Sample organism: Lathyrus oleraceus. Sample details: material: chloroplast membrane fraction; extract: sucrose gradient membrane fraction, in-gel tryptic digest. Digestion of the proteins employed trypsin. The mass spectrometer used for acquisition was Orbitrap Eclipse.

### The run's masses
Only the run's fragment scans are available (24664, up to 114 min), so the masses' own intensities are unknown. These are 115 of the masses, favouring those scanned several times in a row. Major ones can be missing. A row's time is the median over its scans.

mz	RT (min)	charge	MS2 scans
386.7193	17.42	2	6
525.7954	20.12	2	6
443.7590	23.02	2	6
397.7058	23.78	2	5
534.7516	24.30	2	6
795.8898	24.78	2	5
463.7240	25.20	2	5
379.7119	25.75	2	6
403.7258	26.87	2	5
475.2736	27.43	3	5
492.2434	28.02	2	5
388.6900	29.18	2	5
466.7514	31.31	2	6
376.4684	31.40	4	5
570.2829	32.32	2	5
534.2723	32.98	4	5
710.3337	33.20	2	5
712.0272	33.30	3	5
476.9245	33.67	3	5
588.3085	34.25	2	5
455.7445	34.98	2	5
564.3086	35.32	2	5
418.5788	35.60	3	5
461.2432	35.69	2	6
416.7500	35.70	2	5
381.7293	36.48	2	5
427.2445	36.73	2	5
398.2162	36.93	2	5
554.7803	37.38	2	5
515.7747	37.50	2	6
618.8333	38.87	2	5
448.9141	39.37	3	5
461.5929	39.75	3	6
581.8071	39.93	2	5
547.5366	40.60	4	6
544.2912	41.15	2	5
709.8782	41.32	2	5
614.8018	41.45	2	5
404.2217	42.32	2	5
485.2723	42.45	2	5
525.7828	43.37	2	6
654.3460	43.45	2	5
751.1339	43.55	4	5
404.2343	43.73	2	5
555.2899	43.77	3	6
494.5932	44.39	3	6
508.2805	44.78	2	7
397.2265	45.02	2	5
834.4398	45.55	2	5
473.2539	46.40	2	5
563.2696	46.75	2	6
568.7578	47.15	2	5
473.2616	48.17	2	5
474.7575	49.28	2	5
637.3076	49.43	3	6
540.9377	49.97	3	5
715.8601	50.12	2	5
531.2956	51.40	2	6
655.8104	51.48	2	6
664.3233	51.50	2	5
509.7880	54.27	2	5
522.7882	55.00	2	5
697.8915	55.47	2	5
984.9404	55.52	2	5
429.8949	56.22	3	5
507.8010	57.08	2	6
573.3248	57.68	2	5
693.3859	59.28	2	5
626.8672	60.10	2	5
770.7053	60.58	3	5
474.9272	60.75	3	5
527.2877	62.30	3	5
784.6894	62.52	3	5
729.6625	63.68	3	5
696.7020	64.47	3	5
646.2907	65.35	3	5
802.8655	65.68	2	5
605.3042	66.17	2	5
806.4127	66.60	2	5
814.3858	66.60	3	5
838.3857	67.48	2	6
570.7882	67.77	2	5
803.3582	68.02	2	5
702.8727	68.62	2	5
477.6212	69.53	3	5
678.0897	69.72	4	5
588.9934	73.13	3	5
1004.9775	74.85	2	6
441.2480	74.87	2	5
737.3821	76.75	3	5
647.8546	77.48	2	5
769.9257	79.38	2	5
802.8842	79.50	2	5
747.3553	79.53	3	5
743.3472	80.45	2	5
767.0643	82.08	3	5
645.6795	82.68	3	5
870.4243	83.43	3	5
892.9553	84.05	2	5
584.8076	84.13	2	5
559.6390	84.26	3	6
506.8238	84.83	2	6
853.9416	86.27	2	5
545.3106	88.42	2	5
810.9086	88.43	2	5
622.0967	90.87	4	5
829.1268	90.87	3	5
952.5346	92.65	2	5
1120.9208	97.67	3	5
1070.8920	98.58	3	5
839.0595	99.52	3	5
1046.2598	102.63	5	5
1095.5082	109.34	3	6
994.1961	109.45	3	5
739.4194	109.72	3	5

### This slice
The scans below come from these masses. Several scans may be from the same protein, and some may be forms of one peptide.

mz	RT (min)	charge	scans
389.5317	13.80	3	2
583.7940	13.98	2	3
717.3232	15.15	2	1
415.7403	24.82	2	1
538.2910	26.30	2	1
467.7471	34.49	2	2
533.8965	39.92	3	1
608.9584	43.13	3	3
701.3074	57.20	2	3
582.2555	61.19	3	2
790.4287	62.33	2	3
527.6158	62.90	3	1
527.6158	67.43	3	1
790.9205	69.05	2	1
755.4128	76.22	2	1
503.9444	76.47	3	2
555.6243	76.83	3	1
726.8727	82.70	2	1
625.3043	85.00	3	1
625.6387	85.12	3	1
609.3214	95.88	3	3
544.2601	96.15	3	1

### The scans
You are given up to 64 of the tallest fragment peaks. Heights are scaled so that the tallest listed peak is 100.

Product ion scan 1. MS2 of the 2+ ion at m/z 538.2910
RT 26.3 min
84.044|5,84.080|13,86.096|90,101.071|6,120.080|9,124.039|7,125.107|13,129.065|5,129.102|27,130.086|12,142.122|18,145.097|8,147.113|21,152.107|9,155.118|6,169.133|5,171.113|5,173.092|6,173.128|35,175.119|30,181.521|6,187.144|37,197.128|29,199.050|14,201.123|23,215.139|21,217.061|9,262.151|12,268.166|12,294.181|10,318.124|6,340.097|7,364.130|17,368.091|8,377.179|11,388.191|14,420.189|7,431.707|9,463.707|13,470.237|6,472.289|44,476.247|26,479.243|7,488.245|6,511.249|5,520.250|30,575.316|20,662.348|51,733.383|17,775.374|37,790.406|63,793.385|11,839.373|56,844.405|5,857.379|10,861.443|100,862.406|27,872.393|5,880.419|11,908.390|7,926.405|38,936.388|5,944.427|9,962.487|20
Possible peptides:
#1 LTAGASVVSDR, 99%
From: RRM domain-containing protein (KIW84_043583, A0A9D4XFN8)
Ion assignments:
84.044|5 ?,84.080|13 ?,86.096|90 imm(L/I),101.071|6 internal AG-CO,120.080|9 ?,124.039|7 ?,125.107|13 ?,129.065|5 internal AG,129.102|27 ?,130.086|12 ?,142.122|18 ?,145.097|8 internal TA-CO,147.113|21 ?,152.107|9 ?,155.118|6 ?,169.133|5 ?,171.113|5 ?,173.092|6 internal TA,173.128|35 ?,175.119|30 y1,181.521|6 ?,187.144|37 a2,197.128|29 b2-H2O,199.050|14 ?,201.123|23 ?,215.139|21 b2,217.061|9 ?,262.151|12 ?,268.166|12 b3-H2O,294.181|10 ?,318.124|6 ?,340.097|7 ?,364.130|17 ?,368.091|8 ?,377.179|11 y3,388.191|14 ?,420.189|7 ?,431.707|9 ?,463.707|13 ?,470.237|6 ?,472.289|44 ?,476.247|26 y4,479.243|7 ?,488.245|6 ?,511.249|5 ?,520.250|30 ?,575.316|20 y5,662.348|51 y6,733.383|17 y7,775.374|37 ?,790.406|63 y8,793.385|11 ?,839.373|56 ?,844.405|5 ?,857.379|10 ?,861.443|100 y9,862.406|27 ?,872.393|5 ?,880.419|11 ?,908.390|7 ?,926.405|38 ?,936.388|5 ?,944.427|9 ?,962.487|20 y10

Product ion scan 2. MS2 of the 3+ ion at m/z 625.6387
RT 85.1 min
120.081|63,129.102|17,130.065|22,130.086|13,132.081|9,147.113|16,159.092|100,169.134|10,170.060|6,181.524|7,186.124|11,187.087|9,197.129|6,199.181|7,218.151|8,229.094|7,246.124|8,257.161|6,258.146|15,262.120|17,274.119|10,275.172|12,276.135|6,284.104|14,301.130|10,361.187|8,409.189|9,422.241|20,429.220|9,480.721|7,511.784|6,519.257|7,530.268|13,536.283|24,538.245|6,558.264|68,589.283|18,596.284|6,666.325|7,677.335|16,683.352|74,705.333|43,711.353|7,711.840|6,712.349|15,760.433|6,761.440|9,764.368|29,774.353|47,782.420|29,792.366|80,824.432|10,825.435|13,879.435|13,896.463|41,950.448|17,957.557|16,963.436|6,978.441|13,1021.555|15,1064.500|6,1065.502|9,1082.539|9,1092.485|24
Possible peptides:
#1 SRGGAEFSWNVFNFQK selected as M+1, 99%
From: Outer envelope pore protein 21, chloroplastic (OEP21, Q9SM57)
Ion assignments:
120.081|63 imm(F),129.102|17 y1-H2O,130.065|22 ?,130.086|13 y1-NH3,132.081|9 ?,147.113|16 y1,159.092|100 imm(W),169.134|10 ?,170.060|6 ?,181.524|7 ?,186.124|11 ?,187.087|9 ?,197.129|6 ?,199.181|7 ?,218.151|8 ?,229.094|7 ?,246.124|8 internal SW-CO,257.161|6 y2-H2O,258.146|15 y2-NH3,262.120|17 internal FN,274.119|10 internal SW,275.172|12 y2,276.135|6 internal FQ,284.104|14 ?,301.130|10 internal WN,361.187|8 internal NVF,409.189|9 internal FNF,422.241|20 y3,429.220|9 b5,480.721|7 b9-H2O²⁺,511.784|6 ?,519.257|7 y4-NH3,530.268|13 a6,536.283|24 y4,538.245|6 ?,558.264|68 b6,589.283|18 ?,596.284|6 b11²⁺,666.325|7 y5-NH3,677.335|16 a7,683.352|74 y5,705.333|43 b7,711.353|7 ?,711.840|6 ?,712.349|15 ?,760.433|6 ?,761.440|9 ?,764.368|29 a8,774.353|47 b8-H2O,782.420|29 y6,792.366|80 b8,824.432|10 ?,825.435|13 ?,879.435|13 y7-NH3,896.463|41 y7,950.448|17 a9,957.557|16 ?,963.436|6 ?,978.441|13 b9,1021.555|15 ?,1064.500|6 ?,1065.502|9 ?,1082.539|9 y8,1092.485|24 b10

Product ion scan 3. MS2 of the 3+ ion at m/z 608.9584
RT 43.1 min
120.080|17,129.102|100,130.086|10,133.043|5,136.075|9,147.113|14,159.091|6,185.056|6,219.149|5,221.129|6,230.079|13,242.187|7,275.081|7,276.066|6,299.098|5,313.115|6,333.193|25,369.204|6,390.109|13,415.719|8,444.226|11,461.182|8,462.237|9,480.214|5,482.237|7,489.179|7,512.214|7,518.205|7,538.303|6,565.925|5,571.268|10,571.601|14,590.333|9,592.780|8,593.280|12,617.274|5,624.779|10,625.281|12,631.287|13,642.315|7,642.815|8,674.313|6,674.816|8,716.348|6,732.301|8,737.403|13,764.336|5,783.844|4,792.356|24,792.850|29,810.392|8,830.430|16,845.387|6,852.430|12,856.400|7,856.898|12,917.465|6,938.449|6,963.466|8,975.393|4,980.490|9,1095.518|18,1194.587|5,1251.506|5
Possible peptides:
#1 IKGGC(cam)DVDQDFKEWK, 99%
From: Outer envelope pore protein 21, chloroplastic (OEP21, Q9SM57)
Ion assignments:
120.080|17 imm(F),129.102|100 y1-H2O,130.086|10 y1-NH3,133.043|5 imm(C(cam)),136.075|9 ?,147.113|14 y1,159.091|6 imm(W),185.056|6 ?,219.149|5 ?,221.129|6 ?,230.079|13 ?,242.187|7 b2,275.081|7 internal GGC(cam),276.066|6 ?,299.098|5 ?,313.115|6 ?,333.193|25 y2,369.204|6 y5²⁺,390.109|13 internal GGC(cam)D,415.719|8 ?,444.226|11 y3-H2O,461.182|8 ?,462.237|9 y3,480.214|5 ?,482.237|7 y7-NH3²⁺,489.179|7 ?,512.214|7 ?,518.205|7 ?,538.303|6 ?,565.925|5 ?,571.268|10 y14³⁺,571.601|14 y14³⁺+i,590.333|9 y4,592.780|8 ?,593.280|12 ?,617.274|5 ?,624.779|10 ?,625.281|12 ?,631.287|13 b6,642.315|7 ?,642.815|8 ?,674.313|6 ?,674.816|8 ?,716.348|6 ?,732.301|8 ?,737.403|13 y5,764.336|5 ?,783.844|4 ?,792.356|24 ?,792.850|29 ?,810.392|8 ?,830.430|16 ?,845.387|6 b8,852.430|12 y6,856.400|7 y14²⁺,856.898|12 y14²⁺+i,917.465|6 ?,938.449|6 ?,963.466|8 y7-NH3,975.393|4 ?,980.490|9 y7,1095.518|18 y8,1194.587|5 y9,1251.506|5 ?

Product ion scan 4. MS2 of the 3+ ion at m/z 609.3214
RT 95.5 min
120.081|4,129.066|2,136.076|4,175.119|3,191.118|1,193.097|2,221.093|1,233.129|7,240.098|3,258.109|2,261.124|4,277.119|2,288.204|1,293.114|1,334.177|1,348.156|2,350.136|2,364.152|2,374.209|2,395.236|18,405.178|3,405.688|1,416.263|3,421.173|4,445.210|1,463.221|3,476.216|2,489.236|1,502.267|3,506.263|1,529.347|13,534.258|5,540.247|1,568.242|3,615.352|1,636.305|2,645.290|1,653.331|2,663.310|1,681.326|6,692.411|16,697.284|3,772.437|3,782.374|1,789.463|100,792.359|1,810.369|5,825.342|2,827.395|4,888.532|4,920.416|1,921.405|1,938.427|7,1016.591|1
Possible peptides:
#1 IGYEAFEQVPYLQIR, 99%
From: Outer envelope pore protein 21, chloroplastic (OEP21, Q9SM57)
Ion assignments:
120.081|4 imm(F),129.066|2 ?,136.076|4 imm(Y),175.119|3 y1,191.118|1 ?,193.097|2 internal GY-CO,221.093|1 internal GY,233.129|7 internal PY-CO,240.098|3 internal EQ-H2O,258.109|2 internal EQ,261.124|4 internal PY,277.119|2 internal FE,288.204|1 y2,293.114|1 internal YE,334.177|1 b3,348.156|2 internal EAF,350.136|2 internal GYE,364.152|2 internal YEA,374.209|2 internal PYL,395.236|18 y6²⁺,405.178|3 internal FEQ,405.688|1 ?,416.263|3 y3,421.173|4 internal GYEA,445.210|1 b4-H2O,463.221|3 b4,476.216|2 internal AFEQ,489.236|1 ?,502.267|3 internal PYLQ,506.263|1 a5,529.347|13 y4,534.258|5 b5,540.247|1 ?,568.242|3 ?,615.352|1 internal PYLQI,636.305|2 ?,645.290|1 ?,653.331|2 a6,663.310|1 b6-H2O,681.326|6 b6,692.411|16 y5,697.284|3 ?,772.437|3 y6-NH3,782.374|1 a7,789.463|100 y6,792.359|1 b7-H2O,810.369|5 b7,825.342|2 ?,827.395|4 ?,888.532|4 y7,920.416|1 b8-H2O,921.405|1 b8-NH3,938.427|7 b8,1016.591|1 y8

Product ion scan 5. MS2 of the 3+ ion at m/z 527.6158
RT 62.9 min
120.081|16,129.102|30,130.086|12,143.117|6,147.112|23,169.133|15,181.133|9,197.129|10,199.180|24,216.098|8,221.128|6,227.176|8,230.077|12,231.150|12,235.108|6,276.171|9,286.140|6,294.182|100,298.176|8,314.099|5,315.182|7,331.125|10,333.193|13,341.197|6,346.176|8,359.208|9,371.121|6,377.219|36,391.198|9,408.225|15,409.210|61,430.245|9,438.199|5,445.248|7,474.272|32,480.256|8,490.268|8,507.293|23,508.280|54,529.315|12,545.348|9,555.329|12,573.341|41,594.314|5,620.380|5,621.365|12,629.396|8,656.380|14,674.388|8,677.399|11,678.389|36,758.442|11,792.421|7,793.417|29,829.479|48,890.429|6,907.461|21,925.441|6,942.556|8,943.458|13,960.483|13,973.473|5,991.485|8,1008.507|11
Possible peptides:
#1 KTFPVTNDGLVN(deam)FK, 95%
From: Outer envelope pore protein 21, chloroplastic (OEP21, Q9SM57)
Ion assignments:
120.081|16 imm(F),129.102|30 y1-H2O,130.086|12 y1-NH3,143.117|6 ?,147.112|23 y1,169.133|15 internal PV-CO,181.133|9 ?,197.129|10 internal PV,199.180|24 ?,216.098|8 internal TN,221.128|6 ?,227.176|8 ?,230.077|12 internal ND,231.150|12 ?,235.108|6 ?,276.171|9 y2-H2O,286.140|6 internal DGL,294.182|100 y2,298.176|8 internal PVT,314.099|5 ?,315.182|7 ?,331.125|10 internal TND,333.193|13 ?,341.197|6 ?,346.176|8 internal TFP,359.208|9 b3-H2O,371.121|6 ?,377.219|36 b3,391.198|9 y3-H2O,408.225|15 ?,409.210|61 y3,430.245|9 ?,438.199|5 ?,445.248|7 internal TFPV,474.272|32 b4,480.256|8 ?,490.268|8 y4-H2O,507.293|23 ?,508.280|54 y4,529.315|12 ?,545.348|9 a5,555.329|12 b5-H2O,573.341|41 b5,594.314|5 ?,620.380|5 ?,621.365|12 y5,629.396|8 ?,656.380|14 b6-H2O,674.388|8 b6,677.399|11 ?,678.389|36 y6,758.442|11 ?,792.421|7 ?,793.417|29 y7,829.479|48 ?,890.429|6 y8-NH3,907.461|21 y8,925.441|6 ?,942.556|8 ?,943.458|13 b9-NH3,960.483|13 b9,973.473|5 ?,991.485|8 y9-NH3,1008.507|11 y9

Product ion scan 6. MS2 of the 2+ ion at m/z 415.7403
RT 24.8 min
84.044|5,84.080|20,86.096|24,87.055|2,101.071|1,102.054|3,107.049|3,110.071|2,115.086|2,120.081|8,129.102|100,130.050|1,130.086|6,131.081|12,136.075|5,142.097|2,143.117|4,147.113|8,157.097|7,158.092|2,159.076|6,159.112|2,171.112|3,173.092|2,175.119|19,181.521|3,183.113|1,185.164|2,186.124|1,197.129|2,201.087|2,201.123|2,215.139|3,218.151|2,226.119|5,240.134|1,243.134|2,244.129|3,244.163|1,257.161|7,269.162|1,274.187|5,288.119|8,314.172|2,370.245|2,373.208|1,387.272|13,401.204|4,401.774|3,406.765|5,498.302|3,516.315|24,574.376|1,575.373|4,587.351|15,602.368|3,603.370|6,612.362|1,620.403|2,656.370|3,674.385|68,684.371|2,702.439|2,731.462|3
Possible peptides:
#1 GVSAEIVR, 99%
From: glycine--tRNA ligase (KIW84_046336, A0A9D5AVE3)
Ion assignments:
84.044|5 imm(E-H2O),84.080|20 ?,86.096|24 imm(L/I),87.055|2 ?,101.071|1 ?,102.054|3 imm(E),107.049|3 ?,110.071|2 ?,115.086|2 ?,120.081|8 ?,129.102|100 a2,130.050|1 ?,130.086|6 ?,131.081|12 internal SA-CO,136.075|5 ?,142.097|2 ?,143.117|4 ?,147.113|8 ?,157.097|7 b2,158.092|2 y1-NH3,159.076|6 internal SA,159.112|2 ?,171.112|3 ?,173.092|2 internal AE-CO,175.119|19 y1,181.521|3 ?,183.113|1 ?,185.164|2 ?,186.124|1 ?,197.129|2 ?,201.087|2 internal AE,201.123|2 ?,215.139|3 internal EI-CO,218.151|2 ?,226.119|5 b3-H2O,240.134|1 ?,243.134|2 internal EI,244.129|3 b3,244.163|1 ?,257.161|7 y2-NH3,269.162|1 ?,274.187|5 y2,288.119|8 internal SAE,314.172|2 internal AEI,370.245|2 y3-NH3,373.208|1 ?,387.272|13 y3,401.204|4 internal SAEI,401.774|3 ?,406.765|5 ?,498.302|3 y4-H2O,516.315|24 y4,574.376|1 ?,575.373|4 ?,587.351|15 y5,602.368|3 ?,603.370|6 ?,612.362|1 ?,620.403|2 ?,656.370|3 ?,674.385|68 y6,684.371|2 ?,702.439|2 ?,731.462|3 ?

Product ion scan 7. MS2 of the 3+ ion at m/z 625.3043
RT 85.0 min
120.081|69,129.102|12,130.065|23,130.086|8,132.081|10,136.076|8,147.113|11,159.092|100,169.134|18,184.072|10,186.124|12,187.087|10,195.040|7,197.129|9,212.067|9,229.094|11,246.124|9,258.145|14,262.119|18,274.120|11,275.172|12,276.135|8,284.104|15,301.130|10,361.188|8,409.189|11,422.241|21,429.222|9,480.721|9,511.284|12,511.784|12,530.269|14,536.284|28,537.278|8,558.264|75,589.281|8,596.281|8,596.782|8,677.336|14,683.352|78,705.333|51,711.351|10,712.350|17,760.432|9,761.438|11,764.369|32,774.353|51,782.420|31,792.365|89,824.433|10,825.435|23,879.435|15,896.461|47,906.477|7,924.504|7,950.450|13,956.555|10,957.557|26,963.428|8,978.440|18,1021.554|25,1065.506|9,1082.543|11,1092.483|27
Possible peptides:
#1 SRGGAEFSWNVFNFQK, 99%
From: Outer envelope pore protein 21, chloroplastic (OEP21, Q9SM57)
Ion assignments:
120.081|69 imm(F),129.102|12 y1-H2O,130.065|23 ?,130.086|8 y1-NH3,132.081|10 ?,136.076|8 ?,147.113|11 y1,159.092|100 imm(W),169.134|18 ?,184.072|10 ?,186.124|12 ?,187.087|10 ?,195.040|7 ?,197.129|9 ?,212.067|9 ?,229.094|11 ?,246.124|9 internal SW-CO,258.145|14 y2-NH3,262.119|18 internal FN,274.120|11 internal SW,275.172|12 y2,276.135|8 internal FQ,284.104|15 ?,301.130|10 internal WN,361.188|8 internal NVF,409.189|11 internal FNF,422.241|21 y3,429.222|9 b5,480.721|9 b9-H2O²⁺,511.284|12 ?,511.784|12 ?,530.269|14 a6,536.284|28 y4,537.278|8 ?,558.264|75 b6,589.281|8 ?,596.281|8 b11²⁺,596.782|8 b11²⁺+i,677.336|14 a7,683.352|78 y5,705.333|51 b7,711.351|10 ?,712.350|17 ?,760.432|9 ?,761.438|11 ?,764.369|32 a8,774.353|51 b8-H2O,782.420|31 y6,792.365|89 b8,824.433|10 ?,825.435|23 ?,879.435|15 y7-NH3,896.461|47 y7,906.477|7 ?,924.504|7 ?,950.450|13 a9,956.555|10 ?,957.557|26 ?,963.428|8 ?,978.440|18 b9,1021.554|25 ?,1065.506|9 ?,1082.543|11 y8,1092.483|27 b10

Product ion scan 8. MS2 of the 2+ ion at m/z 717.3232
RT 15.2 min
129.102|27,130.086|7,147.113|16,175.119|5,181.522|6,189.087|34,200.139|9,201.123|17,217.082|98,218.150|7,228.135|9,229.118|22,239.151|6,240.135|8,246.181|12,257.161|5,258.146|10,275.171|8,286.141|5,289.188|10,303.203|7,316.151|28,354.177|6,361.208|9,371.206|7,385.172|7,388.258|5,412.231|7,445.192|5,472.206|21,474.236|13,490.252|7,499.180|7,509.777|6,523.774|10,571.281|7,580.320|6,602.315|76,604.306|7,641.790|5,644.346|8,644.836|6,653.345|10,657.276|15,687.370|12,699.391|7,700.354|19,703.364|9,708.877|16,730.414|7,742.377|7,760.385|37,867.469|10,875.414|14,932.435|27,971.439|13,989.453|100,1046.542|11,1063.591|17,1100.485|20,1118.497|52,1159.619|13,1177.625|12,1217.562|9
Possible peptides:
#1 SEVEGGDGTPSEAAK, 99%
From: GABA/polyamine transporter (KIW84_055046, A0A9D4WX84)
Ion assignments:
129.102|27 y1-H2O,130.086|7 y1-NH3,147.113|16 y1,175.119|5 ?,181.522|6 ?,189.087|34 a2,200.139|9 y2-H2O,201.123|17 y2-NH3,217.082|98 b2,218.150|7 y2,228.135|9 ?,229.118|22 internal EV,239.151|6 ?,240.135|8 ?,246.181|12 ?,257.161|5 ?,258.146|10 ?,275.171|8 ?,286.141|5 internal VEG,289.188|10 y3,303.203|7 ?,316.151|28 b3,354.177|6 ?,361.208|9 ?,371.206|7 ?,385.172|7 internal PSEA,388.258|5 ?,412.231|7 ?,445.192|5 b4,472.206|21 ?,474.236|13 ?,490.252|7 ?,499.180|7 ?,509.777|6 ?,523.774|10 ?,571.281|7 ?,580.320|6 ?,602.315|76 y6,604.306|7 ?,641.790|5 ?,644.346|8 ?,644.836|6 ?,653.345|10 ?,657.276|15 ?,687.370|12 ?,699.391|7 ?,700.354|19 ?,703.364|9 y7,708.877|16 ?,730.414|7 ?,742.377|7 y8-H2O,760.385|37 y8,867.469|10 ?,875.414|14 y9,932.435|27 y10,971.439|13 y11-H2O,989.453|100 y11,1046.542|11 ?,1063.591|17 ?,1100.485|20 y12-H2O,1118.497|52 y12,1159.619|13 ?,1177.625|12 ?,1217.562|9 y13

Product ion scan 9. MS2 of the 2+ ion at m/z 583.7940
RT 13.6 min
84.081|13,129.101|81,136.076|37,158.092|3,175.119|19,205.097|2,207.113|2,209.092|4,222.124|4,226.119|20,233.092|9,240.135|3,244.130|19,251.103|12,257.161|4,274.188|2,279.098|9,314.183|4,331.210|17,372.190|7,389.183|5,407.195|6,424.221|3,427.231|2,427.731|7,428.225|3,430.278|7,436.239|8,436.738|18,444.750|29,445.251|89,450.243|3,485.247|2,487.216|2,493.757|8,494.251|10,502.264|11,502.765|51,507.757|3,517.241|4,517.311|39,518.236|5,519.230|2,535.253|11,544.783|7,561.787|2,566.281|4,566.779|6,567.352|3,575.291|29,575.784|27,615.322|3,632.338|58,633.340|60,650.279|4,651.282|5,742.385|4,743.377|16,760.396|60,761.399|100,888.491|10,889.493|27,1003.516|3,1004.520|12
Possible peptides:
#1 YDKQDSVGVR, 99%
From: Outer envelope pore protein 21, chloroplastic (OEP21, Q9SM57)
Ion assignments:
84.081|13 imm(K-NH3),129.101|81 ?,136.076|37 imm(Y),158.092|3 y1-NH3,175.119|19 y1,205.097|2 ?,207.113|2 ?,209.092|4 ?,222.124|4 ?,226.119|20 ?,233.092|9 ?,240.135|3 ?,244.130|19 internal DK,251.103|12 a2,257.161|4 y2-NH3,274.188|2 y2,279.098|9 b2,314.183|4 y3-NH3,331.210|17 y3,372.190|7 y7-NH3²⁺,389.183|5 b3-H2O,407.195|6 b3,424.221|3 ?,427.231|2 ?,427.731|7 ?,428.225|3 ?,430.278|7 y4,436.239|8 y8-NH3²⁺,436.738|18 ?,444.750|29 y8²⁺,445.251|89 ?,450.243|3 ?,485.247|2 ?,487.216|2 internal DKQD,493.757|8 ?,494.251|10 ?,502.264|11 y9²⁺,502.765|51 ?,507.757|3 ?,517.241|4 b4-H2O,517.311|39 y5,518.236|5 ?,519.230|2 ?,535.253|11 b4,544.783|7 ?,561.787|2 ?,566.281|4 ?,566.779|6 ?,567.352|3 ?,575.291|29 ?,575.784|27 ?,615.322|3 ?,632.338|58 y6,633.340|60 ?,650.279|4 b5,651.282|5 ?,742.385|4 y7-H2O,743.377|16 y7-NH3,760.396|60 y7,761.399|100 ?,888.491|10 y8,889.493|27 ?,1003.516|3 y9,1004.520|12 ?

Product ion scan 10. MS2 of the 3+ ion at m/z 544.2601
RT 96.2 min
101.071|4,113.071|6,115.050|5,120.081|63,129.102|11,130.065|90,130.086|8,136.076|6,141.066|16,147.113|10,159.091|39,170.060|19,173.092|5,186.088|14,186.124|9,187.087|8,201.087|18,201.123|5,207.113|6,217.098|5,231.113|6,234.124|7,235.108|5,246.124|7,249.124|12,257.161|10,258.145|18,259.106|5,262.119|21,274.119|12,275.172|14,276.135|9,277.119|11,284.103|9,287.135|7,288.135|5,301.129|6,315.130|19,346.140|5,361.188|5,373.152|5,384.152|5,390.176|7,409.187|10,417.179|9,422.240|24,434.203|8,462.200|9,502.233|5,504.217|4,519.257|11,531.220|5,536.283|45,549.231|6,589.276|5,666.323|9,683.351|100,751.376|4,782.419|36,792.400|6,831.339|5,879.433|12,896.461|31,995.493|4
Against scan 7, the neutral mass is about 243.13 Da lighter. Shared peaks include scan 7's y1, y2, y3, y4, y5, y6 and y7. Shifted by that mass: scan 7's b5 to 186.088 (b3 here), b6 to 315.130 (b4 here), b7 to 462.200 (b5 here), b8 to 549.231 (b6 here).
Possible peptides:
#1 GGAEFSWNVFNFQK, 99%
From: Outer envelope pore protein 21, chloroplastic (OEP21, Q9SM57)
Ion assignments:
101.071|4 imm(Q),113.071|6 ?,115.050|5 b2,120.081|63 imm(F),129.102|11 y1-H2O,130.065|90 ?,130.086|8 y1-NH3,136.076|6 ?,141.066|16 ?,147.113|10 y1,159.091|39 imm(W),170.060|19 ?,173.092|5 internal AE-CO,186.088|14 b3,186.124|9 ?,187.087|8 ?,201.087|18 internal AE,201.123|5 ?,207.113|6 internal FS-CO,217.098|5 internal FS-H2O,231.113|6 ?,234.124|7 internal FN-CO,235.108|5 internal FS,246.124|7 internal SW-CO,249.124|12 internal EF-CO,257.161|10 y2-H2O,258.145|18 y2-NH3,259.106|5 internal EF-H2O,262.119|21 internal FN,274.119|12 internal SW,275.172|14 y2,276.135|9 internal FQ,277.119|11 internal EF,284.103|9 ?,287.135|7 a4,288.135|5 ?,301.129|6 internal WN,315.130|19 b4,346.140|5 ?,361.188|5 internal NVF,373.152|5 ?,384.152|5 ?,390.176|7 internal NFQ,409.187|10 internal FNF,417.179|9 ?,422.240|24 y3,434.203|8 a5,462.200|9 b5,502.233|5 ?,504.217|4 ?,519.257|11 y4-NH3,531.220|5 b6-H2O,536.283|45 y4,549.231|6 b6,589.276|5 ?,666.323|9 y5-NH3,683.351|100 y5,751.376|4 ?,782.419|36 y6,792.400|6 ?,831.339|5 b8-H2O,879.433|12 y7-NH3,896.461|31 y7,995.493|4 ?

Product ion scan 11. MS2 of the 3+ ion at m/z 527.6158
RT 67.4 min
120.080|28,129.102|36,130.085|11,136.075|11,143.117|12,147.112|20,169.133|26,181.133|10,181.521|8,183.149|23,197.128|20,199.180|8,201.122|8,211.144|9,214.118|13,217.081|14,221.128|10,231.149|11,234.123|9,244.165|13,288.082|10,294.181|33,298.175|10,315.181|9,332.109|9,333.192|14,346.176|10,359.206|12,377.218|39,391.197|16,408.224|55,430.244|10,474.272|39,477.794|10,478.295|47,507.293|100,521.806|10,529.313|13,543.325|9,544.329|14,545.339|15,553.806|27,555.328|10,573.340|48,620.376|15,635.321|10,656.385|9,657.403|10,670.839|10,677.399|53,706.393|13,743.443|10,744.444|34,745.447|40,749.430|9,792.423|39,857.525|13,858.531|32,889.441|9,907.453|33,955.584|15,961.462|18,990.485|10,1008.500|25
Same precursor as scan 5, but 5 min later. A modification may sit on another residue here, which would move the fragments between the two sites. Shared peaks include that scan's b3, b4, b5, y1, y2, y8 and y9.
Possible peptides:
#1 KTFPVTN(deam)DGLVNFK, 99%
From: Outer envelope pore protein 21, chloroplastic (OEP21, Q9SM57)
Ion assignments:
120.080|28 imm(F),129.102|36 y1-H2O,130.085|11 y1-NH3,136.075|11 ?,143.117|12 ?,147.112|20 y1,169.133|26 internal PV-CO,181.133|10 ?,181.521|8 ?,183.149|23 ?,197.128|20 internal PV,199.180|8 ?,201.122|8 internal VT,211.144|9 ?,214.118|13 internal VN,217.081|14 internal TN(deam),221.128|10 ?,231.149|11 ?,234.123|9 ?,244.165|13 ?,288.082|10 internal N(deam)DG,294.181|33 y2,298.175|10 internal PVT,315.181|9 ?,332.109|9 internal TN(deam)D,333.192|14 ?,346.176|10 internal TFP,359.206|12 b3-H2O,377.218|39 b3,391.197|16 y3-NH3,408.224|55 y3,430.244|10 ?,474.272|39 b4,477.794|10 ?,478.295|47 ?,507.293|100 y4,521.806|10 ?,529.313|13 ?,543.325|9 ?,544.329|14 ?,545.339|15 ?,553.806|27 ?,555.328|10 b5-H2O,573.340|48 b5,620.376|15 y5,635.321|10 b12-H2O²⁺,656.385|9 ?,657.403|10 ?,670.839|10 ?,677.399|53 y6,706.393|13 ?,743.443|10 ?,744.444|34 ?,745.447|40 ?,749.430|9 ?,792.423|39 y7,857.525|13 ?,858.531|32 ?,889.441|9 y8-H2O,907.453|33 y8,955.584|15 ?,961.462|18 b9,990.485|10 y9-H2O,1008.500|25 y9

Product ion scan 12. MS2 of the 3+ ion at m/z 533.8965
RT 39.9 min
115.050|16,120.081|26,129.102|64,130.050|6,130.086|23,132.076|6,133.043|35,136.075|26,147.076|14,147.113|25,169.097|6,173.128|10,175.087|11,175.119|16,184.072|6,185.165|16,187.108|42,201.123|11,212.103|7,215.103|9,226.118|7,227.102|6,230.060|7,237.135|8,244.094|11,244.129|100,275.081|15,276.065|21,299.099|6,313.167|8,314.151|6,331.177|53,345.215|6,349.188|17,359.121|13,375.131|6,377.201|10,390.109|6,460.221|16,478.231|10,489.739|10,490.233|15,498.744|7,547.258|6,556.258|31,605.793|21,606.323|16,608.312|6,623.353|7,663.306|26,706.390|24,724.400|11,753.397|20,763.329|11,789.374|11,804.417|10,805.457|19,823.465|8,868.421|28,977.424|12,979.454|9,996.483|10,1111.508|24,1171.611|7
Possible peptides:
#1 GGC(cam)DVDQDFKEW(ox)K, 90%
From: Outer envelope pore protein 21, chloroplastic (OEP21, Q9SM57)
Ion assignments:
115.050|16 b2,120.081|26 imm(F),129.102|64 y1-H2O,130.050|6 ?,130.086|23 y1-NH3,132.076|6 ?,133.043|35 imm(C(cam)),136.075|26 ?,147.076|14 ?,147.113|25 y1,169.097|6 ?,173.128|10 ?,175.087|11 ?,175.119|16 ?,184.072|6 ?,185.165|16 ?,187.108|42 ?,201.123|11 ?,212.103|7 ?,215.103|9 ?,226.118|7 ?,227.102|6 ?,230.060|7 ?,237.135|8 ?,244.094|11 ?,244.129|100 ?,275.081|15 b3,276.065|21 ?,299.099|6 ?,313.167|8 ?,314.151|6 ?,331.177|53 y2-H2O,345.215|6 ?,349.188|17 y2,359.121|13 internal DQD,375.131|6 internal C(cam)DV,377.201|10 y5²⁺,390.109|6 b4,460.221|16 y3-H2O,478.231|10 y3,489.739|10 y7-H2O²⁺,490.233|15 y7-NH3²⁺,498.744|7 y7²⁺,547.258|6 y8-H2O²⁺,556.258|31 y8²⁺,605.793|21 y9²⁺,606.323|16 y4,608.312|6 ?,623.353|7 ?,663.306|26 y10²⁺,706.390|24 ?,724.400|11 ?,753.397|20 y5,763.329|11 ?,789.374|11 ?,804.417|10 ?,805.457|19 ?,823.465|8 ?,868.421|28 y6,977.424|12 ?,979.454|9 y7-NH3,996.483|10 y7,1111.508|24 y8,1171.611|7 ?

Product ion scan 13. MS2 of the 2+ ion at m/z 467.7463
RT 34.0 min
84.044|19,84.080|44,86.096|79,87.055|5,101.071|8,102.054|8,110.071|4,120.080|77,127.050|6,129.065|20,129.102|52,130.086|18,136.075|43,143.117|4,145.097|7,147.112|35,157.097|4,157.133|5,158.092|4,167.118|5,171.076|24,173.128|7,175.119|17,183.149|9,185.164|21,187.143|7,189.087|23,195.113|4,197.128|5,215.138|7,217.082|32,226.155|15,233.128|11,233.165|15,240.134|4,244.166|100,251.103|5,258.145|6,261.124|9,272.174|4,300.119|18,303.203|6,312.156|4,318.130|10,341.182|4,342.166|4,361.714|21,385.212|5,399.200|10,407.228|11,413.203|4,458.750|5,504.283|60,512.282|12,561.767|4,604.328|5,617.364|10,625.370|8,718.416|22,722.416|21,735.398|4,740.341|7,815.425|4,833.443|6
Possible peptides:
#1 TDTLPYPK, 99%
From: UDP-sulfoquinovose synthase (KIW84_032577, A0A9D5AYW1)
Ion assignments:
84.044|19 ?,84.080|44 imm(K-NH3),86.096|79 imm(L/I),87.055|5 ?,101.071|8 ?,102.054|8 ?,110.071|4 ?,120.080|77 ?,127.050|6 ?,129.065|20 ?,129.102|52 y1-H2O,130.086|18 y1-NH3,136.075|43 imm(Y),143.117|4 ?,145.097|7 ?,147.112|35 y1,157.097|4 ?,157.133|5 ?,158.092|4 ?,167.118|5 ?,171.076|24 ?,173.128|7 ?,175.119|17 ?,183.149|9 ?,185.164|21 ?,187.143|7 internal TL-CO,189.087|23 a2,195.113|4 ?,197.128|5 internal TL-H2O,215.138|7 internal TL,217.082|32 b2,226.155|15 y2-H2O,233.128|11 internal PY-CO,233.165|15 ?,240.134|4 ?,244.166|100 y2,251.103|5 ?,258.145|6 ?,261.124|9 internal PY,272.174|4 ?,300.119|18 b3-H2O,303.203|6 ?,312.156|4 ?,318.130|10 b3,341.182|4 ?,342.166|4 ?,361.714|21 ?,385.212|5 ?,399.200|10 ?,407.228|11 y3,413.203|4 b4-H2O,458.750|5 ?,504.283|60 y4,512.282|12 ?,561.767|4 ?,604.328|5 ?,617.364|10 y5,625.370|8 ?,718.416|22 y6,722.416|21 ?,735.398|4 ?,740.341|7 ?,815.425|4 y7-H2O,833.443|6 y7

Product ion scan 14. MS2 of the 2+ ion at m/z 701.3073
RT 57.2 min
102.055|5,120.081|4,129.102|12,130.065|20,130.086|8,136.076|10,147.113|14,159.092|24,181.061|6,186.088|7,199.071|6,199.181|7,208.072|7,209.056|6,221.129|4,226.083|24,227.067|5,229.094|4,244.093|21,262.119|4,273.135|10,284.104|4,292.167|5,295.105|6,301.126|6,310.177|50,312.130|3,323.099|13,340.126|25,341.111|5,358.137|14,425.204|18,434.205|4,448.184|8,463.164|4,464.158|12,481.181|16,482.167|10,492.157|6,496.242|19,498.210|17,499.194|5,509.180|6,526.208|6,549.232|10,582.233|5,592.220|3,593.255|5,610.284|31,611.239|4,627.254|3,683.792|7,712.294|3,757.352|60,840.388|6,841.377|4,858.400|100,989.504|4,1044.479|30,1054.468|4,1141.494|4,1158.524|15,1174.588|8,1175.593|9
Possible peptides:
#1 ENNWTFNADYK, 99%
From: Outer envelope pore protein 21, chloroplastic (OEP21, Q9SM57)
Ion assignments:
102.055|5 a1,120.081|4 imm(F),129.102|12 y1-H2O,130.065|20 ?,130.086|8 y1-NH3,136.076|10 imm(Y),147.113|14 y1,159.092|24 imm(W),181.061|6 ?,186.088|7 internal NA,199.071|6 ?,199.181|7 ?,208.072|7 ?,209.056|6 ?,221.129|4 ?,226.083|24 b2-H2O,227.067|5 b2-NH3,229.094|4 internal NN,244.093|21 b2,262.119|4 internal FN,273.135|10 ?,284.104|4 ?,292.167|5 y2-H2O,295.105|6 ?,301.126|6 ?,310.177|50 y2,312.130|3 ?,323.099|13 ?,340.126|25 b3-H2O,341.111|5 b3-NH3,358.137|14 b3,425.204|18 y3,434.205|4 internal TFNA,448.184|8 internal FNAD,463.164|4 ?,464.158|12 ?,481.181|16 ?,482.167|10 ?,492.157|6 ?,496.242|19 y4,498.210|17 ?,499.194|5 ?,509.180|6 ?,526.208|6 b4-H2O,549.232|10 ?,582.233|5 ?,592.220|3 ?,593.255|5 y5-NH3,610.284|31 y5,611.239|4 ?,627.254|3 b5-H2O,683.792|7 ?,712.294|3 ?,757.352|60 y6,840.388|6 y7-H2O,841.377|4 y7-NH3,858.400|100 y7,989.504|4 ?,1044.479|30 y8,1054.468|4 ?,1141.494|4 y9-NH3,1158.524|15 y9,1174.588|8 ?,1175.593|9 ?

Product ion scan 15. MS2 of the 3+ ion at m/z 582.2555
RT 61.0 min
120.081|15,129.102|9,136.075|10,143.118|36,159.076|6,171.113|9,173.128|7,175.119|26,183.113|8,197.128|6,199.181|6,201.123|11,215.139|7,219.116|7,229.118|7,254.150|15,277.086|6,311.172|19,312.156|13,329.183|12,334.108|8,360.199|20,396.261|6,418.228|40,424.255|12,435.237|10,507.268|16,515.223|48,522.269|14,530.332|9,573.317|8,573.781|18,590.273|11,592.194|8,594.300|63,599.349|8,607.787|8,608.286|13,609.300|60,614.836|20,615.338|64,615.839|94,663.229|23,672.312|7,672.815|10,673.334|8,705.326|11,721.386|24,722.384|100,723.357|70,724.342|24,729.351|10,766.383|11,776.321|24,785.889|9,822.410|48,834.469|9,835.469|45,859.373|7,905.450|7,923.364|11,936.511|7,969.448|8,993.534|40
Possible peptides:
#1 ADM(ox)EEALM(ox)VESFGQR, 99%
From: Protein-S-isoprenylcysteine O-methyltransferase (KIW84_044580, A0A9D4XKX7)
Ion assignments:
120.081|15 imm(F),129.102|9 ?,136.075|10 ?,143.118|36 ?,159.076|6 a2,171.113|9 ?,173.128|7 ?,175.119|26 y1,183.113|8 ?,197.128|6 ?,199.181|6 ?,201.123|11 ?,215.139|7 ?,219.116|7 ?,229.118|7 ?,254.150|15 ?,277.086|6 ?,311.172|19 ?,312.156|13 ?,329.183|12 ?,334.108|8 b3,360.199|20 y3,396.261|6 ?,418.228|40 ?,424.255|12 ?,435.237|10 ?,507.268|16 y4,515.223|48 ?,522.269|14 ?,530.332|9 ?,573.317|8 ?,573.781|18 ?,590.273|11 ?,592.194|8 b5,594.300|63 y5,599.349|8 ?,607.787|8 ?,608.286|13 ?,609.300|60 ?,614.836|20 ?,615.338|64 ?,615.839|94 ?,663.229|23 b6,672.312|7 ?,672.815|10 ?,673.334|8 ?,705.326|11 y6-H2O,721.386|24 ?,722.384|100 ?,723.357|70 ?,724.342|24 ?,729.351|10 ?,766.383|11 ?,776.321|24 b7,785.889|9 ?,822.410|48 y7,834.469|9 ?,835.469|45 ?,859.373|7 ?,905.450|7 y8-CH4SO,923.364|11 ?,936.511|7 ?,969.448|8 y8,993.534|40 ?

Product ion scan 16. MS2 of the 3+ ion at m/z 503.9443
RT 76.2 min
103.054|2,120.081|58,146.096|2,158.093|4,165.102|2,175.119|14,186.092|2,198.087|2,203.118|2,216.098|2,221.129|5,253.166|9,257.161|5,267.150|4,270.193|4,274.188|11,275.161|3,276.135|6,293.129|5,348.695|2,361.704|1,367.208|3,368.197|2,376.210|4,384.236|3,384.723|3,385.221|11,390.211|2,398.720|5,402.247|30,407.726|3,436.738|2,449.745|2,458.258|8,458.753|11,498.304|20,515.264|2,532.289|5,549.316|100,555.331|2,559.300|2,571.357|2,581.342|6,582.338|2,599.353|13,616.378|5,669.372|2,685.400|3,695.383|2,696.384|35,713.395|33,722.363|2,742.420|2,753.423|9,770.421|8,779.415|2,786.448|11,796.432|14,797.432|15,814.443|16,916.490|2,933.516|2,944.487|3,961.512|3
Possible peptides:
#1 LRIDTNTFFQVR, 99%
From: Outer envelope pore protein 21, chloroplastic (OEP21, Q9SM57)
Ion assignments:
103.054|2 ?,120.081|58 imm(F),146.096|2 ?,158.093|4 y1-NH3,165.102|2 ?,175.119|14 y1,186.092|2 ?,198.087|2 internal TN-H2O,203.118|2 ?,216.098|2 internal TN,221.129|5 ?,253.166|9 b2-NH3,257.161|5 y2-NH3,267.150|4 ?,270.193|4 b2,274.188|11 y2,275.161|3 y4²⁺,276.135|6 internal FQ,293.129|5 ?,348.695|2 y5²⁺,361.704|1 ?,367.208|3 ?,368.197|2 ?,376.210|4 ?,384.236|3 y3-H2O,384.723|3 ?,385.221|11 y3-NH3,390.211|2 y6-H2O²⁺,398.720|5 b7-H2O²⁺,402.247|30 y3,407.726|3 b7²⁺,436.738|2 ?,449.745|2 ?,458.258|8 ?,458.753|11 ?,498.304|20 b4,515.264|2 ?,532.289|5 y4-NH3,549.316|100 y4,555.331|2 ?,559.300|2 ?,571.357|2 a5,581.342|6 b5-H2O,582.338|2 ?,599.353|13 b5,616.378|5 ?,669.372|2 ?,685.400|3 a6,695.383|2 b6-H2O,696.384|35 y5,713.395|33 b6,722.363|2 ?,742.420|2 ?,753.423|9 ?,770.421|8 ?,779.415|2 y6-H2O,786.448|11 a7,796.432|14 b7-H2O,797.432|15 y6,814.443|16 b7,916.490|2 ?,933.516|2 a8,944.487|3 b8-NH3,961.512|3 b8

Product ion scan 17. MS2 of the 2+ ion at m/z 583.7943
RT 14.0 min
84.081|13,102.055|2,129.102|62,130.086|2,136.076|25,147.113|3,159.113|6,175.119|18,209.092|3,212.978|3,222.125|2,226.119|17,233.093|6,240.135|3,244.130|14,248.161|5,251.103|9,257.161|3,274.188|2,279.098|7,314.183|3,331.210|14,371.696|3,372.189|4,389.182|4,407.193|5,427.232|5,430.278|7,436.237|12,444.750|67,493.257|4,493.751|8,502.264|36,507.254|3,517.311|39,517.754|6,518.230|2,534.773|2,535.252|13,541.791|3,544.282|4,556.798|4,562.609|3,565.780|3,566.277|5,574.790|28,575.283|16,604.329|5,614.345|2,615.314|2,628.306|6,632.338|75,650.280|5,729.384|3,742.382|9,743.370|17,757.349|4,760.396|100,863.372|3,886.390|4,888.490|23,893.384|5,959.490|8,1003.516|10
The same precursor as scan 9 and at about the same time. The peaks in common include scan 9's y4, y5, y6, y7, y8, y8²⁺, y9 and y9²⁺.
Possible peptides:
#1 YDKQDSVGVR, 99%
From: Outer envelope pore protein 21, chloroplastic (OEP21, Q9SM57)
Ion assignments:
84.081|13 imm(K-NH3),102.055|2 ?,129.102|62 ?,130.086|2 ?,136.076|25 imm(Y),147.113|3 ?,159.113|6 ?,175.119|18 y1,209.092|3 ?,212.978|3 ?,222.125|2 ?,226.119|17 ?,233.093|6 ?,240.135|3 ?,244.130|14 internal DK,248.161|5 ?,251.103|9 a2,257.161|3 y2-NH3,274.188|2 y2,279.098|7 b2,314.183|3 y3-NH3,331.210|14 y3,371.696|3 y7-H2O²⁺,372.189|4 y7-NH3²⁺,389.182|4 b3-H2O,407.193|5 b3,427.232|5 ?,430.278|7 y4,436.237|12 y8-NH3²⁺,444.750|67 y8²⁺,493.257|4 y9-H2O²⁺,493.751|8 y9-NH3²⁺,502.264|36 y9²⁺,507.254|3 a4,517.311|39 y5,517.754|6 ?,518.230|2 b4-NH3,534.773|2 ?,535.252|13 b4,541.791|3 ?,544.282|4 ?,556.798|4 ?,562.609|3 ?,565.780|3 ?,566.277|5 ?,574.790|28 p-H2O²⁺,575.283|16 p-NH3²⁺,604.329|5 ?,614.345|2 ?,615.314|2 y6-NH3,628.306|6 ?,632.338|75 y6,650.280|5 b5,729.384|3 ?,742.382|9 y7-H2O,743.370|17 y7-NH3,757.349|4 ?,760.396|100 y7,863.372|3 ?,886.390|4 ?,888.490|23 y8,893.384|5 ?,959.490|8 ?,1003.516|10 y9

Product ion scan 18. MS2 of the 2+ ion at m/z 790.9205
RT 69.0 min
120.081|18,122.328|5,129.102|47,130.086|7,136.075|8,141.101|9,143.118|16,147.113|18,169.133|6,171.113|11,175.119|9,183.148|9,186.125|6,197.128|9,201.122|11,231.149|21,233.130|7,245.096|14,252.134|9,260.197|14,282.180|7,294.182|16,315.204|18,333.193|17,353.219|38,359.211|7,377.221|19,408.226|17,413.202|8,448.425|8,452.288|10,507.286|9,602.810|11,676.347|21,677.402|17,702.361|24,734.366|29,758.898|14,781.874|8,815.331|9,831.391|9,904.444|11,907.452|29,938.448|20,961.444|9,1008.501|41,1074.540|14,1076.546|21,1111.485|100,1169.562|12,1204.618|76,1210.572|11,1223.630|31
The same neutral mass as scan 5, at another charge, but 6 min later. A modification may sit on another residue here, which would move the fragments between the two sites. Recurring here: scan 5's b3, y1, y2, y8 and y9.
Possible peptides:
#1 KTFPVTN(deam)DGLVNFK, 95%
From: Outer envelope pore protein 21, chloroplastic (OEP21, Q9SM57)
Ion assignments:
120.081|18 imm(F),122.328|5 ?,129.102|47 y1-H2O,130.086|7 y1-NH3,136.075|8 ?,141.101|9 ?,143.118|16 ?,147.113|18 y1,169.133|6 ?,171.113|11 ?,175.119|9 ?,183.148|9 ?,186.125|6 ?,197.128|9 ?,201.122|11 ?,231.149|21 ?,233.130|7 ?,245.096|14 ?,252.134|9 ?,260.197|14 ?,282.180|7 ?,294.182|16 y2,315.204|18 ?,333.193|17 ?,353.219|38 ?,359.211|7 b3-H2O,377.221|19 b3,408.226|17 y3,413.202|8 internal PVTN(deam),448.425|8 ?,452.288|10 ?,507.286|9 y4,602.810|11 y11²⁺,676.347|21 y12²⁺,677.402|17 y6,702.361|24 ?,734.366|29 ?,758.898|14 ?,781.874|8 ?,815.331|9 ?,831.391|9 ?,904.444|11 b8,907.452|29 y8,938.448|20 ?,961.444|9 b9,1008.501|41 y9,1074.540|14 b10,1076.546|21 ?,1111.485|100 ?,1169.562|12 ?,1204.618|76 y11,1210.572|11 ?,1223.630|31 ?

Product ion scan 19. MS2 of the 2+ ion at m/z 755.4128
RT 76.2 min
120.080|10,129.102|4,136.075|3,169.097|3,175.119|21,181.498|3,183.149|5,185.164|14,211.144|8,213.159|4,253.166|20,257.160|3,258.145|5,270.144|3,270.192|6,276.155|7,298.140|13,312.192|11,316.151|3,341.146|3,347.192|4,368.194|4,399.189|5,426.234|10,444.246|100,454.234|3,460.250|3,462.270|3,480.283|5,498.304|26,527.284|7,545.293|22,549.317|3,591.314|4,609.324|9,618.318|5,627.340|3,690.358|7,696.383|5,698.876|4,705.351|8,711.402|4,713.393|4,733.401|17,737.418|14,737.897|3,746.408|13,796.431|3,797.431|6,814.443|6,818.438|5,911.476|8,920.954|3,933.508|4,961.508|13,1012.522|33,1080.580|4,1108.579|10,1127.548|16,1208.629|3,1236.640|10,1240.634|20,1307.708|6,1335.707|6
The same neutral mass as scan 16, at another charge and at about the same time. Shared peaks include that scan's b4, b6, b7, b8, y1, y4, y5 and y6.
Possible peptides:
#1 LRIDTNTFFQVR, 99%
From: Outer envelope pore protein 21, chloroplastic (OEP21, Q9SM57)
Ion assignments:
120.080|10 imm(F),129.102|4 ?,136.075|3 ?,169.097|3 ?,175.119|21 y1,181.498|3 ?,183.149|5 ?,185.164|14 ?,211.144|8 ?,213.159|4 ?,253.166|20 b2-NH3,257.160|3 y2-NH3,258.145|5 ?,270.144|3 ?,270.192|6 b2,276.155|7 ?,298.140|13 ?,312.192|11 ?,316.151|3 ?,341.146|3 ?,347.192|4 ?,368.194|4 ?,399.189|5 ?,426.234|10 ?,444.246|100 ?,454.234|3 ?,460.250|3 ?,462.270|3 ?,480.283|5 ?,498.304|26 b4,527.284|7 ?,545.293|22 ?,549.317|3 y4,591.314|4 ?,609.324|9 ?,618.318|5 ?,627.340|3 ?,690.358|7 y11-NH3²⁺,696.383|5 y5,698.876|4 y11²⁺,705.351|8 ?,711.402|4 ?,713.393|4 b6,733.401|17 ?,737.418|14 ?,737.897|3 ?,746.408|13 p-H2O²⁺,796.431|3 b7-H2O,797.431|6 y6,814.443|6 b7,818.438|5 ?,911.476|8 y7,920.954|3 ?,933.508|4 ?,961.508|13 b8,1012.522|33 y8,1080.580|4 a9,1108.579|10 b9,1127.548|16 y9,1208.629|3 ?,1236.640|10 b10,1240.634|20 y10,1307.708|6 a11,1335.707|6 b11

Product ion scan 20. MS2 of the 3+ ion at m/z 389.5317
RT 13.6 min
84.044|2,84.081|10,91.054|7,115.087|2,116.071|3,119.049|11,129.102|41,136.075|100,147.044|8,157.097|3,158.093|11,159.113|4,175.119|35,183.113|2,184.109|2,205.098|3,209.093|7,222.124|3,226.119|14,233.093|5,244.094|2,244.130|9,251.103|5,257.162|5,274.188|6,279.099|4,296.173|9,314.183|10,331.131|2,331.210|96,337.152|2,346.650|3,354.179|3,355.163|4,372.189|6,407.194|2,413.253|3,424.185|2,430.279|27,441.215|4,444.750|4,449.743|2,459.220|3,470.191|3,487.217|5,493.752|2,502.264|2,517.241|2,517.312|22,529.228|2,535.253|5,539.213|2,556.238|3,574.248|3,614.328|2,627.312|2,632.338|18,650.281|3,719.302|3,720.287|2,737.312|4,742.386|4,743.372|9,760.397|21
The same neutral mass as scan 9, in a different charge state and at about the same time. Recurring here: scan 9's y2, y3, y4, y5, y6, y7, y8²⁺ and y9²⁺.
Possible peptides:
#1 YDKQDSVGVR, 99%
From: Outer envelope pore protein 21, chloroplastic (OEP21, Q9SM57)
Ion assignments:
84.044|2 imm(Q-NH3),84.081|10 imm(K-NH3),91.054|7 ?,115.087|2 ?,116.071|3 ?,119.049|11 ?,129.102|41 internal VG-CO,136.075|100 imm(Y),147.044|8 ?,157.097|3 internal VG,158.093|11 y1-NH3,159.113|4 ?,175.119|35 y1,183.113|2 ?,184.109|2 ?,205.098|3 ?,209.093|7 ?,222.124|3 ?,226.119|14 ?,233.093|5 ?,244.094|2 internal QD,244.130|9 internal DK,251.103|5 a2,257.162|5 y2-NH3,274.188|6 y2,279.099|4 b2,296.173|9 ?,314.183|10 y3-NH3,331.131|2 ?,331.210|96 y3,337.152|2 ?,346.650|3 ?,354.179|3 ?,355.163|4 ?,372.189|6 y7-NH3²⁺,407.194|2 b3,413.253|3 y4-NH3,424.185|2 ?,430.279|27 y4,441.215|4 ?,444.750|4 y8²⁺,449.743|2 ?,459.220|3 internal KQDS,470.191|3 ?,487.217|5 internal DKQD,493.752|2 y9-NH3²⁺,502.264|2 y9²⁺,517.241|2 b4-H2O,517.312|22 y5,529.228|2 ?,535.253|5 b4,539.213|2 ?,556.238|3 ?,574.248|3 ?,614.328|2 y6-H2O,627.312|2 ?,632.338|18 y6,650.281|3 b5,719.302|3 b6-H2O,720.287|2 b6-NH3,737.312|4 b6,742.386|4 y7-H2O,743.372|9 y7-NH3,760.397|21 y7

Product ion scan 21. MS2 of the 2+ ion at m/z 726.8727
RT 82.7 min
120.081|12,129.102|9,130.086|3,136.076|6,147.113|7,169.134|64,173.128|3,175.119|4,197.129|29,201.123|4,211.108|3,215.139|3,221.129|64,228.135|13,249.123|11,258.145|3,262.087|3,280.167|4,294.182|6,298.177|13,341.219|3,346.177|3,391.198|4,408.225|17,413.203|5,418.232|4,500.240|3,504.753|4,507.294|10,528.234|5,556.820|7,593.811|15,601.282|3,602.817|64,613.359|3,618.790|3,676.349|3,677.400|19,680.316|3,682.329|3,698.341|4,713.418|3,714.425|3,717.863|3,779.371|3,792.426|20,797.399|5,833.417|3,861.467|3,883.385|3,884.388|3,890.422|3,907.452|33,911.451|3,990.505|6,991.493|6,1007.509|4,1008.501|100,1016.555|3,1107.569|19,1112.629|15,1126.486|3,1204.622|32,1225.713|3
Against scan 5, the neutral mass is about 128.09 Da lighter. The peaks in common include that scan's y1, y2, y8 and y9. Shifted by that mass: that scan's b3 to 249.123 (b2 here), b4 to 346.177 (b3 here).
Possible peptides:
#1 TFPVTN(deam)DGLVNFK, 99%
From: Outer envelope pore protein 21, chloroplastic (OEP21, Q9SM57)
Ion assignments:
120.081|12 imm(F),129.102|9 y1-H2O,130.086|3 y1-NH3,136.076|6 ?,147.113|7 y1,169.134|64 internal PV-CO,173.128|3 internal VT-CO,175.119|4 ?,197.129|29 internal PV,201.123|4 internal VT,211.108|3 ?,215.139|3 ?,221.129|64 a2,228.135|13 ?,249.123|11 b2,258.145|3 ?,262.087|3 ?,280.167|4 internal PVT-H2O,294.182|6 y2,298.177|13 internal PVT,341.219|3 ?,346.177|3 b3,391.198|4 y3-NH3,408.225|17 y3,413.203|5 internal PVTN(deam),418.232|4 ?,500.240|3 ?,504.753|4 y9²⁺,507.294|10 y4,528.234|5 internal PVTN(deam)D,556.820|7 ?,593.811|15 y11-H2O²⁺,601.282|3 ?,602.817|64 y11²⁺,613.359|3 ?,618.790|3 ?,676.349|3 y12²⁺,677.400|19 y6,680.316|3 ?,682.329|3 ?,698.341|4 ?,713.418|3 ?,714.425|3 ?,717.863|3 p-H2O²⁺,779.371|3 ?,792.426|20 y7,797.399|5 ?,833.417|3 ?,861.467|3 ?,883.385|3 ?,884.388|3 ?,890.422|3 y8-NH3,907.452|33 y8,911.451|3 ?,990.505|6 ?,991.493|6 ?,1007.509|4 ?,1008.501|100 y9,1016.555|3 ?,1107.569|19 y10,1112.629|15 ?,1126.486|3 ?,1204.622|32 y11,1225.713|3 ?

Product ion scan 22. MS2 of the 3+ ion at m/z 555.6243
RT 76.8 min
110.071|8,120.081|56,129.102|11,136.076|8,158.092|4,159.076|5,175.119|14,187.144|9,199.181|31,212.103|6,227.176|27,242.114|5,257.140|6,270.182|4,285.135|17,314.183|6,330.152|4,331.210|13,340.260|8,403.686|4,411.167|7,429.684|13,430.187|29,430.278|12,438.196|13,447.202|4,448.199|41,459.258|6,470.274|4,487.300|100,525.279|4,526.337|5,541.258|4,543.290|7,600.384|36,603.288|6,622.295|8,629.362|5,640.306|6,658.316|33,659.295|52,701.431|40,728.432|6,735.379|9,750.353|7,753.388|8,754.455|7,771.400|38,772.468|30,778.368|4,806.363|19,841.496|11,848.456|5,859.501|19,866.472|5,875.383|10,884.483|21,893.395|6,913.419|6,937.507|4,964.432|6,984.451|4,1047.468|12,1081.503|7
Possible peptides:
#1 HFYPNFSATLGVGVR, 99%
From: Outer envelope pore protein 21, chloroplastic (OEP21, Q9SM57)
Ion assignments:
110.071|8 imm(H),120.081|56 imm(F),129.102|11 ?,136.076|8 imm(Y),158.092|4 y1-NH3,159.076|5 internal SA,175.119|14 y1,187.144|9 ?,199.181|31 ?,212.103|6 internal PN,227.176|27 ?,242.114|5 ?,257.140|6 a2,270.182|4 internal LGV,285.135|17 b2,314.183|6 y3-NH3,330.152|4 b5²⁺,331.210|13 y3,340.260|8 ?,403.686|4 b6²⁺,411.167|7 ?,429.684|13 ?,430.187|29 b3-H2O,430.278|12 y4,438.196|13 b7-H2O²⁺,447.202|4 b7²⁺,448.199|41 b3,459.258|6 ?,470.274|4 y5-NH3,487.300|100 y5,525.279|4 ?,526.337|5 ?,541.258|4 ?,543.290|7 ?,600.384|36 y6,603.288|6 ?,622.295|8 ?,629.362|5 ?,640.306|6 ?,658.316|33 ?,659.295|52 b5,701.431|40 y7,728.432|6 ?,735.379|9 ?,750.353|7 ?,753.388|8 ?,754.455|7 y8-H2O,771.400|38 ?,772.468|30 y8,778.368|4 a6,806.363|19 b6,841.496|11 y9-H2O,848.456|5 ?,859.501|19 y9,866.472|5 ?,875.383|10 b7-H2O,884.483|21 ?,893.395|6 b7,913.419|6 ?,937.507|4 ?,964.432|6 b8,984.451|4 ?,1047.468|12 b9-H2O,1081.503|7 ?

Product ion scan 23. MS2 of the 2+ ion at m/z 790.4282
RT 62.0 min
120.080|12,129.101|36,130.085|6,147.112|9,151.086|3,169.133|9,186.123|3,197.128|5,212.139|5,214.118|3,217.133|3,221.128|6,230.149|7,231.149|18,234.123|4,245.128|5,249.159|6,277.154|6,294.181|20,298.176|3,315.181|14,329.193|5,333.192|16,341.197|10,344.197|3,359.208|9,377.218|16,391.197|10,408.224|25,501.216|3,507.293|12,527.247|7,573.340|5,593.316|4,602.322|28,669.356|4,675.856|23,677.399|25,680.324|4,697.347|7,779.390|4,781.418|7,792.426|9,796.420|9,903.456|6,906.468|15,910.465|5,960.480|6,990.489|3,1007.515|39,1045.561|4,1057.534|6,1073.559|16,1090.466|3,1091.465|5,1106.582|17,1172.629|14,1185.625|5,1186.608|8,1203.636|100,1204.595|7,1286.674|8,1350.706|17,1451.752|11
Relative to scan 5, this peptide measures about 0.98 Da lighter. The peaks in common include scan 5's b3, b5, b9, y1 and y2. Shifted by that mass: scan 5's y3 to 408.224, y4 to 507.293, y6 to 677.399, y7 to 792.426, y8 to 906.468.
Possible peptides:
#1 KTFPVTNDGLVNFK, 99%
From: Outer envelope pore protein 21, chloroplastic (OEP21, Q9SM57)
Ion assignments:
120.080|12 imm(F),129.101|36 y1-H2O,130.085|6 y1-NH3,147.112|9 y1,151.086|3 ?,169.133|9 internal PV-CO,186.123|3 internal VN-CO,197.128|5 internal PV,212.139|5 b2-H2O,214.118|3 internal VN,217.133|3 internal FP-CO,221.128|6 ?,230.149|7 b2,231.149|18 ?,234.123|4 ?,245.128|5 internal FP,249.159|6 ?,277.154|6 y2-NH3,294.181|20 y2,298.176|3 internal PVT,315.181|14 ?,329.193|5 ?,333.192|16 ?,341.197|10 ?,344.197|3 internal FPV,359.208|9 b3-H2O,377.218|16 b3,391.197|10 y3-NH3,408.224|25 y3,501.216|3 ?,507.293|12 y4,527.247|7 internal PVTND,573.340|5 b5,593.316|4 y11-H2O²⁺,602.322|28 y11²⁺,669.356|4 ?,675.856|23 y12²⁺,677.399|25 y6,680.324|4 ?,697.347|7 ?,779.390|4 ?,781.418|7 p-H2O²⁺,792.426|9 y7,796.420|9 ?,903.456|6 b8,906.468|15 y8,910.465|5 ?,960.480|6 b9,990.489|3 y9-NH3,1007.515|39 y9,1045.561|4 a10,1057.534|6 ?,1073.559|16 b10,1090.466|3 ?,1091.465|5 ?,1106.582|17 y10,1172.629|14 b11,1185.625|5 y11-H2O,1186.608|8 y11-NH3,1203.636|100 y11,1204.595|7 ?,1286.674|8 b12,1350.706|17 y12,1451.752|11 y13

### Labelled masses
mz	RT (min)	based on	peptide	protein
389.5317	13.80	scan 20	YDKQDSVGVR	OEP21
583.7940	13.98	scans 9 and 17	YDKQDSVGVR	OEP21
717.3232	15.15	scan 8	SEVEGGDGTPSEAAK	GABA/polyamine transporter (A0A9D4WX84)
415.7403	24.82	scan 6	GVSAEIVR	glycine--tRNA ligase (A0A9D5AVE3)
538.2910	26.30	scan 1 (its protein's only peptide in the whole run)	LTAGASVVSDR	RRM domain-containing protein (A0A9D4XFN8) (rests on one peptide)
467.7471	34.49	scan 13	TDTLPYPK	UDP-sulfoquinovose synthase (A0A9D5AYW1)
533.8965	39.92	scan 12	GGC(cam)DVDQDFKEW(ox)K	OEP21
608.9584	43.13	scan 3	IKGGC(cam)DVDQDFKEWK	OEP21
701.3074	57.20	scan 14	ENNWTFNADYK	OEP21
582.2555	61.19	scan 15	ADM(ox)EEALM(ox)VESFGQR	Protein-S-isoprenylcysteine O-methyltransferase (A0A9D4XKX7)
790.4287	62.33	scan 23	KTFPVTNDGLVNFK	OEP21
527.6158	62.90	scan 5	KTFPVTNDGLVN(deam)FK	OEP21
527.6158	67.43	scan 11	KTFPVTN(deam)DGLVNFK	OEP21
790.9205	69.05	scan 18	KTFPVTN(deam)DGLVNFK	OEP21
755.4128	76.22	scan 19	LRIDTNTFFQVR	OEP21
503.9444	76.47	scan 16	LRIDTNTFFQVR	OEP21
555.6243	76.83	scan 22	HFYPNFSATLGVGVR	OEP21
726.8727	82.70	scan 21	TFPVTN(deam)DGLVNFK	OEP21
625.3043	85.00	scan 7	SRGGAEFSWNVFNFQK	OEP21
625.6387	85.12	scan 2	SRGGAEFSWNVFNFQK selected as M+1	OEP21
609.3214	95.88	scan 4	IGYEAFEQVPYLQIR	OEP21
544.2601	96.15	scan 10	GGAEFSWNVFNFQK	OEP21

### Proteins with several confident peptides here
- Scans 2, 3, 4, 5, 7, 9, 10, 11, 12, 14, 16, 17, 18, 19, 20, 21, 22 and 23: 11 peptides of Outer envelope pore protein 21, chloroplastic (OEP21, Q9SM57). These scans cover residues 22-33, 52-76, 91-135 and 143-168 of its 177 residues.